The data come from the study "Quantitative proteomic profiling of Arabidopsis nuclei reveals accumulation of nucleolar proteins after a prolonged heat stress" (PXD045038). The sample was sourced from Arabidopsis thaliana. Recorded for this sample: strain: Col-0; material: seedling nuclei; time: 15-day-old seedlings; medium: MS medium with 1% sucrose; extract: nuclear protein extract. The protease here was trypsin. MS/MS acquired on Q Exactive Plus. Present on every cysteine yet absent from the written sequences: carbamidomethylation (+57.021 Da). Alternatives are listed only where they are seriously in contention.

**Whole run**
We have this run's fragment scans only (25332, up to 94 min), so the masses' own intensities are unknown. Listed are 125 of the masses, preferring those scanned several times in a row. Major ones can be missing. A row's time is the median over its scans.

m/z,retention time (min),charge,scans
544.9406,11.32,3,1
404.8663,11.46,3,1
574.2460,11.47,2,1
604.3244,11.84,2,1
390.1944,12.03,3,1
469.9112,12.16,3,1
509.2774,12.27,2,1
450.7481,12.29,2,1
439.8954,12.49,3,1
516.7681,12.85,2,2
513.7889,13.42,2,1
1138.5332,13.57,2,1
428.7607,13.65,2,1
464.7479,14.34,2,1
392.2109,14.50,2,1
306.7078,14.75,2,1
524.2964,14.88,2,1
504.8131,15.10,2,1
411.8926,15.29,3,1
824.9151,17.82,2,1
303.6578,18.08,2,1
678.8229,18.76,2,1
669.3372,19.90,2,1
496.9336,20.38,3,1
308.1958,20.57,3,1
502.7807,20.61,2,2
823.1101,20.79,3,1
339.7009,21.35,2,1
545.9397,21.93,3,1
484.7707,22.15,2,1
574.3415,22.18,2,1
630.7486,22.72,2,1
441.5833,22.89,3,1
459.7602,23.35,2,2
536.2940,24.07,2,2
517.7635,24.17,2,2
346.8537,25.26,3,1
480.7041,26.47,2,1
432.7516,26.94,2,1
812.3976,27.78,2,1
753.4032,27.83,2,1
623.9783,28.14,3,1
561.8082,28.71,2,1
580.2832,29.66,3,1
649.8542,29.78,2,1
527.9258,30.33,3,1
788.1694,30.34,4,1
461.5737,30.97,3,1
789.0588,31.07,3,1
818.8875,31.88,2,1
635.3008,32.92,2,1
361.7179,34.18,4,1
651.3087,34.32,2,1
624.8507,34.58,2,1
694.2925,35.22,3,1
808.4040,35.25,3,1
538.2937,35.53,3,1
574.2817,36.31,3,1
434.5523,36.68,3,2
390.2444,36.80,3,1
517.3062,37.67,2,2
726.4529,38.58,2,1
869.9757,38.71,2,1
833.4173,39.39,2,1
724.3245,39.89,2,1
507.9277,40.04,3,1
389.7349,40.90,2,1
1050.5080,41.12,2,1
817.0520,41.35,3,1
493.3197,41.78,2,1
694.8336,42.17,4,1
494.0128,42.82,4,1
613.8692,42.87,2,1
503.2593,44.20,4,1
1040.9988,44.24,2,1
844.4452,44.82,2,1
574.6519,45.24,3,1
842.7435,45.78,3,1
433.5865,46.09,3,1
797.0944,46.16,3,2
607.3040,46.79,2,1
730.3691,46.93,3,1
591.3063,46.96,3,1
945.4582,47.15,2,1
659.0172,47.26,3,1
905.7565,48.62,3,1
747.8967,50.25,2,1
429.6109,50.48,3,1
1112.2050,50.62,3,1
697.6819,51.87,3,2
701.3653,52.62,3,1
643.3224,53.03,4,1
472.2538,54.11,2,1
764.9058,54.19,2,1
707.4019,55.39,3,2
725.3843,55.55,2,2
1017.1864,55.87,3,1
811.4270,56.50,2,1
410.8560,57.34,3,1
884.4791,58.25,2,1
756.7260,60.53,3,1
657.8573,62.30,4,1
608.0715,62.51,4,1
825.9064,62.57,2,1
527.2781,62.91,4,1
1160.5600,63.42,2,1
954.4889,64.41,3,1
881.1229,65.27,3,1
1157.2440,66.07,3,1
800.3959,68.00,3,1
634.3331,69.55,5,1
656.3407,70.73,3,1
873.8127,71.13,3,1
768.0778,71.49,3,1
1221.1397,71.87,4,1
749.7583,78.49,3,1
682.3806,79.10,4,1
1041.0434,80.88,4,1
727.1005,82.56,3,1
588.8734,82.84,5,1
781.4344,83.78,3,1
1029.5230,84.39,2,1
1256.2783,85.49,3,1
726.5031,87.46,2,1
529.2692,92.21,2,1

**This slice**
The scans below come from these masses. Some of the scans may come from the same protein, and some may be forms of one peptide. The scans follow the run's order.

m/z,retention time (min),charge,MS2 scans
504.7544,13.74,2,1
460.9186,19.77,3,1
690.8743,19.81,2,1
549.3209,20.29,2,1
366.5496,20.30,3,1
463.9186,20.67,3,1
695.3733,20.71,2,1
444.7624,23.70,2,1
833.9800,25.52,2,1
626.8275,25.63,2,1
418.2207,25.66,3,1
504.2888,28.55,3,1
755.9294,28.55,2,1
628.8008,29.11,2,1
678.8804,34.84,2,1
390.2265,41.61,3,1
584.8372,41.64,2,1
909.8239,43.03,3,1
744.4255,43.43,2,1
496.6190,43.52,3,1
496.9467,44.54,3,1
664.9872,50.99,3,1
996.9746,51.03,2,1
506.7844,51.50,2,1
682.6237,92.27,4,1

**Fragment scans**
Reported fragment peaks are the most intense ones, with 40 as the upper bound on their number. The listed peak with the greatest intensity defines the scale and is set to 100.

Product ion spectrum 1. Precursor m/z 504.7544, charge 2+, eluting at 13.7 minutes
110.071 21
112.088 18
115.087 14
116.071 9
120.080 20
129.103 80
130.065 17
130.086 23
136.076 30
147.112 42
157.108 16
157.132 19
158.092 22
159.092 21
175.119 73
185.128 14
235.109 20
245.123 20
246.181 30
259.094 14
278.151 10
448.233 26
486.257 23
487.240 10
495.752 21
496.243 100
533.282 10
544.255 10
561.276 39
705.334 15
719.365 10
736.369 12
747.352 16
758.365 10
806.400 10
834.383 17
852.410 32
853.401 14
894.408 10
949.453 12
ID: RFQEWSR
Confidence: 99%
Source protein: 15.7 kDa heat shock protein, peroxisomal (HSP15.7, Q9FHQ3)
Peak labels:
496.24 prec-NH3++
175.12 y1
561.28 b4
852.41 y6
448.23 y3
158.09 y1-NH3
495.75 prec-H2O++
159.09 W immonium
245.12 y2-NH3
120.08 F immonium
112.09 R-NH3 immonium
834.38 b6
747.35 b5
157.11 y1-H2O
705.33 y5
533.28 a4
806.40 a6
719.37 a5
544.26 b4-NH3

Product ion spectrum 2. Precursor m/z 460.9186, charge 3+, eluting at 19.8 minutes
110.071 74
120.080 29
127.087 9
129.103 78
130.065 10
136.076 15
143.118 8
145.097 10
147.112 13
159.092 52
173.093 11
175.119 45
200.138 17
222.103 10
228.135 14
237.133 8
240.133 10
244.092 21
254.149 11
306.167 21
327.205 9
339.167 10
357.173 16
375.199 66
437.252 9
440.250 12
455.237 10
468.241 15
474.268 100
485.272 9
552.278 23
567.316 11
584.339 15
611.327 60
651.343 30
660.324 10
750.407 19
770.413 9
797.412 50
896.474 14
ID: KENLVWHVAER
Confidence: 99%
Source protein: 15.7 kDa heat shock protein, peroxisomal (HSP15.7, Q9FHQ3)
Peak labels:
474.27 y4
110.07 H immonium
375.20 y3
611.33 y5
159.09 W immonium
797.41 y6
175.12 y1
244.09 internal-EN
306.17 y5++
200.14 internal-NL-CO
468.24 b4-NH3
584.34 b5
896.47 y7
228.14 internal-NL
567.32 b5-NH3
240.13 b2-H2O
327.21 internal-NLV
770.41 b6
485.27 b4
237.13 internal-HV

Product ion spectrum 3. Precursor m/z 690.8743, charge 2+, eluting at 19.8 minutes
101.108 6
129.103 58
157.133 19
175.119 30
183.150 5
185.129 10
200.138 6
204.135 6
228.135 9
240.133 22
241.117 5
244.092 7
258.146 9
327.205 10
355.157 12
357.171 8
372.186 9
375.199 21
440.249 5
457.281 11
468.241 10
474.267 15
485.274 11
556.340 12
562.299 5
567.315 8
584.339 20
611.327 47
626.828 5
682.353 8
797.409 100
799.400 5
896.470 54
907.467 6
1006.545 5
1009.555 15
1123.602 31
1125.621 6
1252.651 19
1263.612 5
Same neutral mass as scan 2, in a different charge state and at about the same time. Shared peaks include scan 2's b4, b5, y1, y3, y4, y5, y6 and y7.
ID: KENLVWHVAER
Confidence: 99%
Source protein: 15.7 kDa heat shock protein, peroxisomal (HSP15.7, Q9FHQ3)
Peak labels:
797.41 y6
896.47 y7
611.33 y5
1123.60 y9
175.12 y1
240.13 b2-H2O
375.20 y3
584.34 b5
1252.65 y10
1009.56 y8
474.27 y4
355.16 b3-NH3
485.27 b4
468.24 b4-NH3
327.21 internal-NLV
258.15 b2
228.14 internal-NL
372.19 b3
682.35 prec-NH3++
567.32 b5-NH3
244.09 internal-EN
101.11 a1
907.47 b7
200.14 internal-NL-CO
1006.55 b8
241.12 b2-NH3
626.83 y10++
562.30 y9++

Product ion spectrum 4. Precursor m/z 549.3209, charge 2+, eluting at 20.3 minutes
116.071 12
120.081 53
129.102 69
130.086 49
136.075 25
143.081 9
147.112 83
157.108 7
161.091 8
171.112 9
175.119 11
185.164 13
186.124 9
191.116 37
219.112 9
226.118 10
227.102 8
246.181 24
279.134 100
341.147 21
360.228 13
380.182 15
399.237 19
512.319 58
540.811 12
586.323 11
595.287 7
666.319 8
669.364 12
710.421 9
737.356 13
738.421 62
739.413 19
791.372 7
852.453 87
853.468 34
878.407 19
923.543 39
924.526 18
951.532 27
ID: RIELPENVK
Confidence: 99%
Source protein: 15.7 kDa heat shock protein, peroxisomal (HSP15.7, Q9FHQ3)
Peak labels:
852.45 b7
147.11 y1
129.10 y1-H2O
738.42 b6
512.32 b4
130.09 y1-NH3
923.54 y8-H2O
951.53 b8
246.18 y2
341.15 internal-PEN
399.24 b3
924.53 y8-NH3
360.23 y3
540.81 prec-NH3++
586.32 y5
710.42 a6
227.10 internal-PE

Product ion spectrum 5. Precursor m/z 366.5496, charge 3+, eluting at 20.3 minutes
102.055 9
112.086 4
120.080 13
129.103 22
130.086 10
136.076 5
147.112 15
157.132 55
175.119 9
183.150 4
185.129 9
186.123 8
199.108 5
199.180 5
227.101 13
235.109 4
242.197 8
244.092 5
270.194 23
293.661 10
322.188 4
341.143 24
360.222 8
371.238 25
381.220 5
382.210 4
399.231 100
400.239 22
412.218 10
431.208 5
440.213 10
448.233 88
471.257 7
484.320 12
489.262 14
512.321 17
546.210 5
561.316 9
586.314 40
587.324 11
Same neutral mass as scan 4, in a different charge state and at about the same time. Recurring here: that scan's b3, b4, y1, y3 and y5.
ID: RIELPENVK
Confidence: 99%
Source protein: 15.7 kDa heat shock protein, peroxisomal (HSP15.7, Q9FHQ3)
Peak labels:
399.23 b3
586.31 y5
371.24 a3
341.14 internal-PEN
270.19 b2
129.10 y1-H2O
512.32 b4
147.11 y1
489.26 y4
227.10 internal-PE
484.32 a4
130.09 y1-NH3
293.66 y5++
440.21 internal-PENV
102.06 E immonium
360.22 y3
242.20 a2
471.26 y4-H2O
199.11 internal-PE-CO
244.09 internal-EN
381.22 b3-H2O
112.09 R-NH3 immonium
382.21 b3-NH3

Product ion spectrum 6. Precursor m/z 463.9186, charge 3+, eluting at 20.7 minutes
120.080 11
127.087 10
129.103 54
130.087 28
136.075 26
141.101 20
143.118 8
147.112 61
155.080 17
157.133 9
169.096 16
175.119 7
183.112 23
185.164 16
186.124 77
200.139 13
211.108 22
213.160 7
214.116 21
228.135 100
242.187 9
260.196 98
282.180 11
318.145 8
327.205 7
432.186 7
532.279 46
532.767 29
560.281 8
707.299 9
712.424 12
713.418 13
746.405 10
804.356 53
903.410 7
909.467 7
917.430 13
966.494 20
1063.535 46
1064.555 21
ID: INVPGYNKEDIK
Confidence: 99%
Source protein: 15.7 kDa heat shock protein, peroxisomal (HSP15.7, Q9FHQ3)
Peak labels:
228.14 b2
260.20 y2
147.11 y1
129.10 y1-H2O
532.28 y9++
1063.54 y9
130.09 y1-NH3
136.08 Y immonium
211.11 b2-NH3
966.49 y8
155.08 internal-PG
200.14 a2
746.41 y6
127.09 internal-PG-CO
242.19 y2-H2O
560.28 internal-PGYNK
318.15 internal-PGY
909.47 y7
327.21 b3
432.19 internal-PGYN

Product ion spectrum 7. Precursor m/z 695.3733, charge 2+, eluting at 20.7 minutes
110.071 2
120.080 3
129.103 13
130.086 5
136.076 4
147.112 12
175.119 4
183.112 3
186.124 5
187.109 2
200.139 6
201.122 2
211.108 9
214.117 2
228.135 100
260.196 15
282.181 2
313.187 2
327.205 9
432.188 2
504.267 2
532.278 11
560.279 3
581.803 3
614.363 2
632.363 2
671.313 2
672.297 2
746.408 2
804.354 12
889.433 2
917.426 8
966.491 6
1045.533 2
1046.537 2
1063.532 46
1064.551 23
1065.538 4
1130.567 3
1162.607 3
Same neutral mass as scan 6, in a different charge state and at about the same time. Recurring here: that scan's b2, b3, y1, y2, y6, y8, y9 and y9++.
ID: INVPGYNKEDIK
Confidence: 99%
Source protein: 15.7 kDa heat shock protein, peroxisomal (HSP15.7, Q9FHQ3)
Peak labels:
228.14 b2
1063.53 y9
260.20 y2
129.10 y1-H2O
147.11 y1
532.28 y9++
327.21 b3
211.11 b2-NH3
200.14 a2
966.49 y8
186.12 internal-NV-CO
130.09 y1-NH3
136.08 Y immonium
1130.57 b10
581.80 y10++
1162.61 y10
214.12 internal-NV
1046.54 y9-H2O isotope
746.41 y6
632.36 y5
1045.53 y9-H2O
432.19 internal-PGYN
504.27 y4

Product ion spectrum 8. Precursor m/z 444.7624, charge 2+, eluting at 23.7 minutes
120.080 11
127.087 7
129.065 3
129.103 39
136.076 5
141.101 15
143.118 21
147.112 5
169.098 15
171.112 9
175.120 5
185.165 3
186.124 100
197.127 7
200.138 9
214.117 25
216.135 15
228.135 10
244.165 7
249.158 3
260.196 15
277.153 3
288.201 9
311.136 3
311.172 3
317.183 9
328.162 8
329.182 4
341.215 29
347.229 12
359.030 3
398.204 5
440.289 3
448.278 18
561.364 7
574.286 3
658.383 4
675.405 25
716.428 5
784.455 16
ID: NVNITSKL
Confidence: 99%
Source protein: 15.7 kDa heat shock protein, peroxisomal (HSP15.7, Q9FHQ3)
Peak labels:
186.12 a2
675.41 y6
214.12 b2
448.28 y4
260.20 y2
216.14 internal-SK
347.23 y3
228.14 internal-NI
317.18 internal-TSK
200.14 internal-NI-CO
328.16 b3
561.36 y5
329.18 internal-NIT
658.38 y6-NH3
311.14 b3-NH3
311.17 internal-NIT-H2O

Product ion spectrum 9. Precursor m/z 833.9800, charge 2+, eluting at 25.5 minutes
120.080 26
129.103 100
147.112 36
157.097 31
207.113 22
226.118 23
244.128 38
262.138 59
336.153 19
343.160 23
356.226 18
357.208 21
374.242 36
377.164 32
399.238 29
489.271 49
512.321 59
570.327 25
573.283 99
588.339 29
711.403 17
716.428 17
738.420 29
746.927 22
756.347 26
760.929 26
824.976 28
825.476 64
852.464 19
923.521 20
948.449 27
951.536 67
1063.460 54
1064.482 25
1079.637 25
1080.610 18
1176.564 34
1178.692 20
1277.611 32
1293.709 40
Against scan 4, this peptide measures about 569.32 Da heavier. Recurring here: that scan's b3, b4, b6, b7, b8 and y1.
ID: RIELPENVKVDQVK
Confidence: 99%
Source protein: 15.7 kDa heat shock protein, peroxisomal (HSP15.7, Q9FHQ3)
Peak labels:
129.10 y1-H2O
951.54 b8
825.48 prec-NH3++
512.32 b4
489.27 y4
1293.71 b11
374.24 y3
147.11 y1
588.34 y5
738.42 b6
399.24 b3
824.98 prec-H2O++
760.93 b13++
1079.64 b9
570.33 y5-H2O
746.93 y13-H2O++
357.21 y3-NH3
1178.69 b10
852.46 b7
716.43 y6
711.40 b12++

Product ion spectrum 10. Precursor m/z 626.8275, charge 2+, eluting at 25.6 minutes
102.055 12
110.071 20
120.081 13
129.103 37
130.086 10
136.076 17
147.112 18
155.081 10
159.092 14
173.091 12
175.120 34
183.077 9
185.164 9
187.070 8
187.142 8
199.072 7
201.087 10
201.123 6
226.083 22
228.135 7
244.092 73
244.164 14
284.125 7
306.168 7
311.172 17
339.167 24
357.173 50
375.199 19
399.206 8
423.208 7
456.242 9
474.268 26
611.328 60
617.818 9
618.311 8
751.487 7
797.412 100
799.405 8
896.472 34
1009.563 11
Compared with scan 2, this peptide measures about 128.09 Da lighter. The peaks in common include that scan's y1, y3, y4, y5, y5++, y6 and y7. Moved by the same mass: scan 2's b4 to 357.17 (b3 here), b5 to 456.24 (b4 here).
ID: ENLVWHVAER
Confidence: 99%
Source protein: 15.7 kDa heat shock protein, peroxisomal (HSP15.7, Q9FHQ3)
Peak labels:
797.41 y6
244.09 b2
611.33 y5
357.17 b3
175.12 y1
896.47 y7
474.27 y4
339.17 b3-H2O
226.08 b2-H2O
110.07 H immonium
375.20 y3
159.09 W immonium
102.06 a1
173.09 internal-AE-CO
1009.56 y8
201.09 internal-AE
617.82 prec-H2O++
183.08 internal-AE-H2O
456.24 b4
399.21 y6++
618.31 prec-NH3++
306.17 y5++
228.14 internal-NL

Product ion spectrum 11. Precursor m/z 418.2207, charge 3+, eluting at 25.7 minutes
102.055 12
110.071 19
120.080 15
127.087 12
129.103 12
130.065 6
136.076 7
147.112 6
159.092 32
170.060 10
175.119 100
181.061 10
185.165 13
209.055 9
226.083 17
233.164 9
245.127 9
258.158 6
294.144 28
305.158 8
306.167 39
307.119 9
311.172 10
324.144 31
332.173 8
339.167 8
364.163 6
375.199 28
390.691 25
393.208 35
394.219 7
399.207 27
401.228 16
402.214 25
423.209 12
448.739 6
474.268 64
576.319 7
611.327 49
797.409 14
The same neutral mass as scan 10, in a different charge state and at about the same time. The peaks in common include that scan's y1, y3, y4, y5, y5++, y6 and y6++.
ID: ENLVWHVAER
Confidence: 99%
Source protein: 15.7 kDa heat shock protein, peroxisomal (HSP15.7, Q9FHQ3)
Peak labels:
175.12 y1
474.27 y4
611.33 y5
306.17 y5++
159.09 W immonium
324.14 internal-WH
375.20 y3
399.21 y6++
390.69 y6-NH3++
110.07 H immonium
226.08 b2-H2O
797.41 y6
102.06 a1
339.17 b3-H2O
448.74 y7++

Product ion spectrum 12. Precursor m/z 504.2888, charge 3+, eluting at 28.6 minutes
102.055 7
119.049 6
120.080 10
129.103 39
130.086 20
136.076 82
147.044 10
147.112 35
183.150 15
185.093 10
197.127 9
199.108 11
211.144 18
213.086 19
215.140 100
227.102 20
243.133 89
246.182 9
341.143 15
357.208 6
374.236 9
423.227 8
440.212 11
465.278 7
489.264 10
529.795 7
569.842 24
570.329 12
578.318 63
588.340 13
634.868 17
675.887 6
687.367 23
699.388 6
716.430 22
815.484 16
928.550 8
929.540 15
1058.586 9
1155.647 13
Compared with scan 9, this peptide measures about 156.10 Da lighter. Recurring here: that scan's y1, y3, y4, y5 and y6. Moved by the same mass: that scan's b3 to 243.13 (b2 here).
ID: IELPENVKVDQVK
Confidence: 99%
Source protein: 15.7 kDa heat shock protein, peroxisomal (HSP15.7, Q9FHQ3)
Peak labels:
215.14 a2
243.13 b2
578.32 y10++
129.10 y1-H2O
147.11 y1
716.43 y6
227.10 internal-PE
130.09 y1-NH3
211.14 internal-LP
634.87 y11++
815.48 y7
929.54 y8
341.14 internal-PEN
183.15 internal-LP-CO
588.34 y5
1155.65 y10
570.33 y5-H2O
440.21 internal-PENV
199.11 internal-PE-CO
489.26 y4
246.18 y2
1058.59 y9
374.24 y3
102.06 E immonium
529.80 y9++
465.28 y8++
699.39 y12++
357.21 y3-NH3

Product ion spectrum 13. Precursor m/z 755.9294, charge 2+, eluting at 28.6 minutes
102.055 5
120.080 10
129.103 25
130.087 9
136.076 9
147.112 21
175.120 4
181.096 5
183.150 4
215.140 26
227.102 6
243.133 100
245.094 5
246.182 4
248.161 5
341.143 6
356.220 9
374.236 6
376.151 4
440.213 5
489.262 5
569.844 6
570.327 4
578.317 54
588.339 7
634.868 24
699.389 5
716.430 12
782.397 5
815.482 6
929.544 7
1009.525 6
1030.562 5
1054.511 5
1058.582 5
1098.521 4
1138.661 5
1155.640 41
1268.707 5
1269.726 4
The same neutral mass as scan 12, at another charge and at about the same time. Recurring here: scan 12's y5, y6, y8, y9, y10, y10++, y11++ and y12++.
ID: IELPENVKVDQVK
Confidence: 99%
Source protein: 15.7 kDa heat shock protein, peroxisomal (HSP15.7, Q9FHQ3)
Peak labels:
243.13 b2
578.32 y10++
1155.64 y10
215.14 a2
129.10 y1-H2O
634.87 y11++
147.11 y1
716.43 y6
130.09 y1-NH3
356.22 b3
929.54 y8
588.34 y5
227.10 internal-PE
341.14 internal-PEN
374.24 y3
440.21 internal-PENV
102.06 E immonium
489.26 y4
1268.71 y11
1058.58 y9
699.39 y12++
570.33 y5-H2O
246.18 y2

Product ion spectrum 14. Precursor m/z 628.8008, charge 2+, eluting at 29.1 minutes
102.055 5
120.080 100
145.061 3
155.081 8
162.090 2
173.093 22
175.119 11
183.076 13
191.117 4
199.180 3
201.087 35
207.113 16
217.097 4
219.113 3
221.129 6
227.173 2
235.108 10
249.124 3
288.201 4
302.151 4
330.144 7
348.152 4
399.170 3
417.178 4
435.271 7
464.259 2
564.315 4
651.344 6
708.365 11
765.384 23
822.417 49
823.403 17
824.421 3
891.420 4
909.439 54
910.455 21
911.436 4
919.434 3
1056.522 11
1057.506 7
ID: EAFSGGGSEFLR
Confidence: 99%
Source protein: 15.7 kDa heat shock protein, peroxisomal (HSP15.7, Q9FHQ3)
Peak labels:
120.08 F immonium
909.44 y9
822.42 y8
201.09 b2
765.38 y7
173.09 a2
207.11 internal-FS-CO
183.08 b2-H2O
1056.52 y10
708.37 y6
175.12 y1
235.11 internal-FS
330.14 b3-H2O
435.27 y3
651.34 y5
102.06 a1
217.10 internal-FS-H2O
564.32 y4
191.12 internal-AF-CO
288.20 y2
417.18 b4-H2O
348.15 b3
891.42 y9-H2O
145.06 internal-SG
219.11 internal-AF

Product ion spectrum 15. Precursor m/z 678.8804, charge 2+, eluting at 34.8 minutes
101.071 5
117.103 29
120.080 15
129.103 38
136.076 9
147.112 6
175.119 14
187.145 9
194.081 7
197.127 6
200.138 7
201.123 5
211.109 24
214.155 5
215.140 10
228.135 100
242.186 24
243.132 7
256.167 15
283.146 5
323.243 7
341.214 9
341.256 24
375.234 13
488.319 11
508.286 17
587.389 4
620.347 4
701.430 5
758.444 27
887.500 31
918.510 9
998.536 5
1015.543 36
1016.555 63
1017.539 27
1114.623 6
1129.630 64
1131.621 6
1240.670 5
ID: VQIEEGNVLSIR
Confidence: 99%
Source protein: 15.7 kDa heat shock protein, peroxisomal (HSP15.7, Q9FHQ3)
Peak labels:
228.14 b2
1129.63 y10
1016.56 y9
887.50 y8
758.44 y7
211.11 b2-NH3
175.12 y1
375.23 y3
488.32 y4
215.14 internal-IE-CO
341.21 b3
243.13 internal-IE
200.14 a2
101.07 Q immonium
998.54 y9-H2O
1240.67 y11-NH3
201.12 internal-LS
701.43 y6
620.35 y11-H2O++
587.39 y5

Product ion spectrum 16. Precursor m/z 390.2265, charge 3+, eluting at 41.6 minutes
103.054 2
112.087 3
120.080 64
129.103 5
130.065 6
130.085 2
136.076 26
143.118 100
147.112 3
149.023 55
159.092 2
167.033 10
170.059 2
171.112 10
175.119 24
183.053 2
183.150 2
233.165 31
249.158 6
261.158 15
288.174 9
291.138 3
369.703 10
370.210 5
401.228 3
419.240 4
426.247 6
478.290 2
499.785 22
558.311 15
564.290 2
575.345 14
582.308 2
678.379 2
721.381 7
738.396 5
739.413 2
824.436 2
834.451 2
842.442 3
ID: GIFLYPFRR
Confidence: 99%
Source protein: 15.7 kDa heat shock protein, peroxisomal (HSP15.7, Q9FHQ3)
Peak labels:
143.12 a2
120.08 F immonium
233.17 internal-IF-CO
136.08 Y immonium
175.12 y1
499.79 y7++
261.16 internal-IF
558.31 y4-NH3
575.35 y4
171.11 b2
369.70 y5++
288.17 y4++
721.38 y5-NH3
426.25 y6++
738.40 y5
112.09 R-NH3 immonium
401.23 internal-PFR
564.29 internal-YPFR
834.45 y6-NH3
478.29 y3

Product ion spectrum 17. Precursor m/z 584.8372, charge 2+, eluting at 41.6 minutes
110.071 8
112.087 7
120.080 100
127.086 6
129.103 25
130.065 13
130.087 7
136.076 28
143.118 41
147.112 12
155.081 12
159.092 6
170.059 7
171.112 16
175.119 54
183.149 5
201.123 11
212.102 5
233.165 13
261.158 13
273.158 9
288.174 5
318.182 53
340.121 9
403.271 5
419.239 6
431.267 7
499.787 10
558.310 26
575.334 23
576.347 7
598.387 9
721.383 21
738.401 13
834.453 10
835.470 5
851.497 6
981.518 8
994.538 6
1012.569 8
The same neutral mass as scan 16, at another charge and at about the same time. The peaks in common include scan 16's b2, y1, y4, y4++, y5 and y7++.
ID: GIFLYPFRR
Confidence: 99%
Source protein: 15.7 kDa heat shock protein, peroxisomal (HSP15.7, Q9FHQ3)
Peak labels:
120.08 F immonium
175.12 y1
318.18 b3
143.12 a2
136.08 Y immonium
558.31 y4-NH3
575.33 y4
721.38 y5-NH3
171.11 b2
233.17 internal-IF-CO
261.16 internal-IF
738.40 y5
834.45 y6-NH3
499.79 y7++
981.52 y7-NH3
112.09 R-NH3 immonium
431.27 b4
851.50 y6
994.54 b8
403.27 a4
288.17 y4++

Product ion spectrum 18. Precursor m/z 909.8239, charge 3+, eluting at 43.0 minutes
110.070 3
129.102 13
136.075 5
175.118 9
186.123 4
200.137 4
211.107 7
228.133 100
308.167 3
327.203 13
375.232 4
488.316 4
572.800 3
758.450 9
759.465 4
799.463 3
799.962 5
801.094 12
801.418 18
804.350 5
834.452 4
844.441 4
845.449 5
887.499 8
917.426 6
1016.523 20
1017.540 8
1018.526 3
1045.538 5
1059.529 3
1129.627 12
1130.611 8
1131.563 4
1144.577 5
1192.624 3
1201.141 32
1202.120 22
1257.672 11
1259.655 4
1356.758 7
Compared with scan 6, this peptide measures about 1337.72 Da heavier. Recurring here: that scan's b2 and b3. Shifted by that mass, divided by the ion's charge: that scan's y9++ to 1201.14 (y21++ here).
ID: INVPGYNKEDIKVQIEEGNVLSIR
Confidence: 99%
Source protein: 15.7 kDa heat shock protein, peroxisomal (HSP15.7, Q9FHQ3)
Peak labels:
228.13 b2
1201.14 y21++
1016.52 y9
327.20 b3
801.09 y21+++
1129.63 y10
1257.67 y11
175.12 y1
758.45 y7
887.50 y8
1356.76 y12
211.11 b2-NH3
136.08 Y immonium
799.96 y14++ isotope
200.14 a2
488.32 y4
375.23 y3
799.46 y14++
1192.62 y21-NH3++

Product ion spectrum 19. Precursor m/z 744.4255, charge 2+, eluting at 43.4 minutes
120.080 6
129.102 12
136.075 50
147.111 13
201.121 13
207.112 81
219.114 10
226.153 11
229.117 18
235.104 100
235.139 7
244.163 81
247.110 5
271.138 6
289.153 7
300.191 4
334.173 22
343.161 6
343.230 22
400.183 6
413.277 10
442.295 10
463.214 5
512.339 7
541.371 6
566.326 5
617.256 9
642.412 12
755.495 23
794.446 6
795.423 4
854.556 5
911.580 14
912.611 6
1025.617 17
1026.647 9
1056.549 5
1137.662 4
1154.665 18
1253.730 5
ID: AYVENGVLTVVVPK
Confidence: 99%
Source protein: 15.7 kDa heat shock protein, peroxisomal (HSP15.7, Q9FHQ3)
Peak labels:
235.10 b2
244.16 y2
207.11 a2
136.08 Y immonium
755.50 y7
334.17 b3
343.23 y3
229.12 internal-VE
1154.67 y11
1025.62 y10
911.58 y9
201.12 internal-TV
147.11 y1
642.41 y6
129.10 y1-H2O
226.15 y2-H2O
442.30 y4
617.26 b6-NH3
541.37 y5
271.14 internal-NGV
1253.73 y12
854.56 y8
463.21 b4
300.19 internal-TVV

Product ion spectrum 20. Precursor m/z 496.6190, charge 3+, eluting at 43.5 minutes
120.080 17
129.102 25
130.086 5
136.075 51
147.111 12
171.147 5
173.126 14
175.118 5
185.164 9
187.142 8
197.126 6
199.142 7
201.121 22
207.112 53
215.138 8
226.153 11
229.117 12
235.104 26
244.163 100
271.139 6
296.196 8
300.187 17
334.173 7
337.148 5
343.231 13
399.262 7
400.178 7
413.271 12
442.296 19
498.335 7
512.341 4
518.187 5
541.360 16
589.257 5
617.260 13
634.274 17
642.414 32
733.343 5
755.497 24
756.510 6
Same neutral mass as scan 19, in a different charge state and at about the same time. Recurring here: scan 19's b3, y1, y2, y3, y4, y5, y6 and y7.
ID: AYVENGVLTVVVPK
Confidence: 99%
Source protein: 15.7 kDa heat shock protein, peroxisomal (HSP15.7, Q9FHQ3)
Peak labels:
244.16 y2
207.11 a2
136.08 Y immonium
642.41 y6
235.10 b2
129.10 y1-H2O
755.50 y7
201.12 internal-TV
442.30 y4
634.27 b6
300.19 internal-TVV
541.36 y5
173.13 internal-TV-CO
343.23 y3
147.11 y1
413.27 internal-VLTV
229.12 internal-VE
226.15 y2-H2O
215.14 internal-LT
187.14 internal-LT-CO
296.20 internal-VVP
400.18 internal-VENG
199.14 internal-VV
334.17 b3
271.14 internal-NGV
197.13 internal-VP
130.09 y1-NH3
733.34 b7
171.15 internal-VV-CO

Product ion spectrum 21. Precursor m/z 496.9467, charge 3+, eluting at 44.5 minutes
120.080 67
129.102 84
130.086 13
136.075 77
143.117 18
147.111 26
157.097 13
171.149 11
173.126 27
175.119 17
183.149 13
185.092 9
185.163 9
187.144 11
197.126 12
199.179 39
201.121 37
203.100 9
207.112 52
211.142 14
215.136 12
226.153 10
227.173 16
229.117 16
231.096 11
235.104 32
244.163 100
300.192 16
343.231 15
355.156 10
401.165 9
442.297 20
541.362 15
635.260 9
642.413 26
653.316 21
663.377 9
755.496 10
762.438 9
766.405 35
Compared with scan 19, the neutral mass is about 0.98 Da heavier. Recurring here: that scan's b2, y1, y2, y3, y4, y5, y6 and y7.
ID: AYVEN[Deamidated]GVLTVVVPK
Confidence: 95%
Source protein: 15.7 kDa heat shock protein, peroxisomal (HSP15.7, Q9FHQ3)
Peak labels:
244.16 y2
129.10 y1-H2O
136.08 Y immonium
207.11 a2
201.12 internal-TV
235.10 b2
173.13 internal-TV-CO
642.41 y6
147.11 y1
442.30 y4
229.12 internal-VE
343.23 y3
541.36 y5
157.10 internal-GV
130.09 y1-NH3
197.13 internal-VP
215.14 internal-LT
226.15 y2-H2O
755.50 y7
401.17 internal-VEN[Deamidated]G
635.26 b6

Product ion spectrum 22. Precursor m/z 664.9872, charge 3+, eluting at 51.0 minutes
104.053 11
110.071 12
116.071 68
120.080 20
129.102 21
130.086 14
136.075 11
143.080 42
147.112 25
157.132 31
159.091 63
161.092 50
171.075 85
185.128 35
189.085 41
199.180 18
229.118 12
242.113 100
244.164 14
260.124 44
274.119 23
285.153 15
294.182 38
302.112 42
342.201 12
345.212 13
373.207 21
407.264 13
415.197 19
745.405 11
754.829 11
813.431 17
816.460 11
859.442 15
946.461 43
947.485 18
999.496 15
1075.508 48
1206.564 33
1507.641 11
ID: STALIDWMESNNSHIFK
Confidence: 99%
Source protein: 15.7 kDa heat shock protein, peroxisomal (HSP15.7, Q9FHQ3)
Peak labels:
242.11 b3-H2O
171.08 b2-H2O
159.09 W immonium
161.09 a2
1075.51 y9
260.12 b3
946.46 y8
302.11 internal-DW
189.09 b2
294.18 y2
185.13 internal-AL
1206.56 y10
157.13 internal-AL-CO
147.11 y1
274.12 internal-DW-CO
373.21 b4
129.10 y1-H2O
120.08 F immonium
415.20 internal-IDW
859.44 y7
130.09 y1-NH3
407.26 y3
345.21 a4
342.20 internal-LID
110.07 H immonium
229.12 internal-ID
745.41 y6
104.05 M immonium
1507.64 y12

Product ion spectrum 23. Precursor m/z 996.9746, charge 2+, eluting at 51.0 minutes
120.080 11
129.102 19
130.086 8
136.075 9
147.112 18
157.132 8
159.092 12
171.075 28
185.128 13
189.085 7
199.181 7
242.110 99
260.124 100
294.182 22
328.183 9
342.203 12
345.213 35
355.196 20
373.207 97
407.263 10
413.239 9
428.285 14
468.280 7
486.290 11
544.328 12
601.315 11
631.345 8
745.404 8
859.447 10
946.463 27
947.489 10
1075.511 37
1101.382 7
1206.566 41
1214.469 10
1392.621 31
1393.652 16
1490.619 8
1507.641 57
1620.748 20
The same neutral mass as scan 22, in a different charge state and at about the same time. Shared peaks include scan 22's y2, y3, y6, y7, y8, y9, y10 and y12.
ID: STALIDWMESNNSHIFK
Confidence: 99%
Source protein: 15.7 kDa heat shock protein, peroxisomal (HSP15.7, Q9FHQ3)
Peak labels:
260.12 b3
242.11 b3-H2O
373.21 b4
1507.64 y12
1206.57 y10
1075.51 y9
345.21 a4
1392.62 y11
171.08 b2-H2O
946.46 y8
294.18 y2
355.20 b4-H2O
1620.75 y13
129.10 y1-H2O
147.11 y1
185.13 internal-AL
159.09 W immonium
342.20 internal-LID
544.33 y4
486.29 b5
120.08 F immonium
601.32 b6
859.45 y7
407.26 y3
413.24 internal-ALID
1490.62 y12-NH3
631.35 y5
130.09 y1-NH3
745.40 y6
157.13 internal-AL-CO
468.28 b5-H2O
189.09 b2

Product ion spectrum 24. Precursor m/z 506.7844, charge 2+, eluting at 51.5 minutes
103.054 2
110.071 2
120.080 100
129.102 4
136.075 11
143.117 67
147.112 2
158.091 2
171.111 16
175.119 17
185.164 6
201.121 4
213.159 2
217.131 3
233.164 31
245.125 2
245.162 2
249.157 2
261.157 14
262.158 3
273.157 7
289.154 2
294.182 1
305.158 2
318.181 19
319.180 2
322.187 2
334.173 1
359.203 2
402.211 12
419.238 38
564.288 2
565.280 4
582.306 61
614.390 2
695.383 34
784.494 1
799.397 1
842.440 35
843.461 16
Relative to scan 16, this peptide measures about 156.10 Da lighter. Shared peaks include that scan's b2 and y1. Shifted by that mass: scan 16's y3 to 322.19 (y2 here), y4 to 419.24 (y3 here), y5 to 582.31 (y4 here).
ID: GIFLYPFR
Confidence: 99%
Source protein: 15.7 kDa heat shock protein, peroxisomal (HSP15.7, Q9FHQ3)
Peak labels:
120.08 F immonium
143.12 a2
582.31 y4
419.24 y3
842.44 y6
695.38 y5
233.16 internal-IF-CO
318.18 b3
175.12 y1
171.11 b2
261.16 internal-IF
402.21 y3-NH3
136.08 Y immonium
565.28 y4-NH3
217.13 internal-PF-CO
158.09 y1-NH3
245.13 internal-PF
322.19 y2
305.16 y2-NH3
564.29 y4-H2O

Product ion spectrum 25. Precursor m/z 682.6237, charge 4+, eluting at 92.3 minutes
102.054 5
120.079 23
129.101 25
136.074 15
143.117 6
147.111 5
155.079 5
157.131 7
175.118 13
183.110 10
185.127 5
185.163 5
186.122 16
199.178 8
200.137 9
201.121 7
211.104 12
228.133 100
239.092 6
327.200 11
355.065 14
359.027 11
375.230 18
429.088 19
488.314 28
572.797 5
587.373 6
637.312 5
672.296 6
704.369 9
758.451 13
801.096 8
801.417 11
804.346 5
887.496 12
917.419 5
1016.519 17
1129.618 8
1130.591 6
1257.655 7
The same neutral mass as scan 18, in a different charge state, but 49 min later. The peaks in common include that scan's y3, y4, y7, y8, y9, y10, y11 and y21+++.
ID: INVPGYNKEDIKVQIEEGNVLSIR
Confidence: 90%
Source protein: 15.7 kDa heat shock protein, peroxisomal (HSP15.7, Q9FHQ3)
Peak labels:
228.13 b2
488.31 y4
375.23 y3
1016.52 y9
136.07 Y immonium
758.45 y7
175.12 y1
887.50 y8
211.10 b2-NH3
327.20 b3
183.11 internal-LS-H2O
200.14 a2
801.10 y21+++
1129.62 y10
201.12 internal-LS
1257.66 y11
587.37 y5
155.08 internal-PG
102.05 E immonium

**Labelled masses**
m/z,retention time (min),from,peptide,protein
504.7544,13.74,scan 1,RFQEWSR,HSP15.7
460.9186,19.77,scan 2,KENLVWHVAER,HSP15.7
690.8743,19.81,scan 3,KENLVWHVAER,HSP15.7
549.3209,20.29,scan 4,RIELPENVK,HSP15.7
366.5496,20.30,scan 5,RIELPENVK,HSP15.7
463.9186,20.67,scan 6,INVPGYNKEDIK,HSP15.7
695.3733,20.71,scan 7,INVPGYNKEDIK,HSP15.7
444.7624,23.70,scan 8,NVNITSKL,HSP15.7
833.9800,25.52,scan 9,RIELPENVKVDQVK,HSP15.7
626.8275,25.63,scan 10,ENLVWHVAER,HSP15.7
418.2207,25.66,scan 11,ENLVWHVAER,HSP15.7
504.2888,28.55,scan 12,IELPENVKVDQVK,HSP15.7
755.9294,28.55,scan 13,IELPENVKVDQVK,HSP15.7
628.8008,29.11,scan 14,EAFSGGGSEFLR,HSP15.7
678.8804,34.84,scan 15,VQIEEGNVLSIR,HSP15.7
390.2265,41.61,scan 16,GIFLYPFRR,HSP15.7
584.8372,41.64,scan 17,GIFLYPFRR,HSP15.7
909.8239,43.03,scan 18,INVPGYNKEDIKVQIEEGNVLSIR,HSP15.7
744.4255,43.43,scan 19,AYVENGVLTVVVPK,HSP15.7
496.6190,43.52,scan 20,AYVENGVLTVVVPK,HSP15.7
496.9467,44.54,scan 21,AYVEN[Deamidated]GVLTVVVPK,HSP15.7
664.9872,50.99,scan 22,STALIDWMESNNSHIFK,HSP15.7
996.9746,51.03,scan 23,STALIDWMESNNSHIFK,HSP15.7
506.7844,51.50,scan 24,GIFLYPFR,HSP15.7
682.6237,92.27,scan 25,INVPGYNKEDIKVQIEEGNVLSIR,HSP15.7

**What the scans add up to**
- Scans 1, 2, 3, 4, 5, 6, 7, 8, 9, 10, 11, 12, 13, 14, 15, 16, 17, 18, 19, 20, 21, 22, 23, 24 and 25: 15 peptides of 15.7 kDa heat shock protein, peroxisomal (HSP15.7, Q9FHQ3). These scans cover residues 5-60, 69-119 and 130-137 of its 137 residues.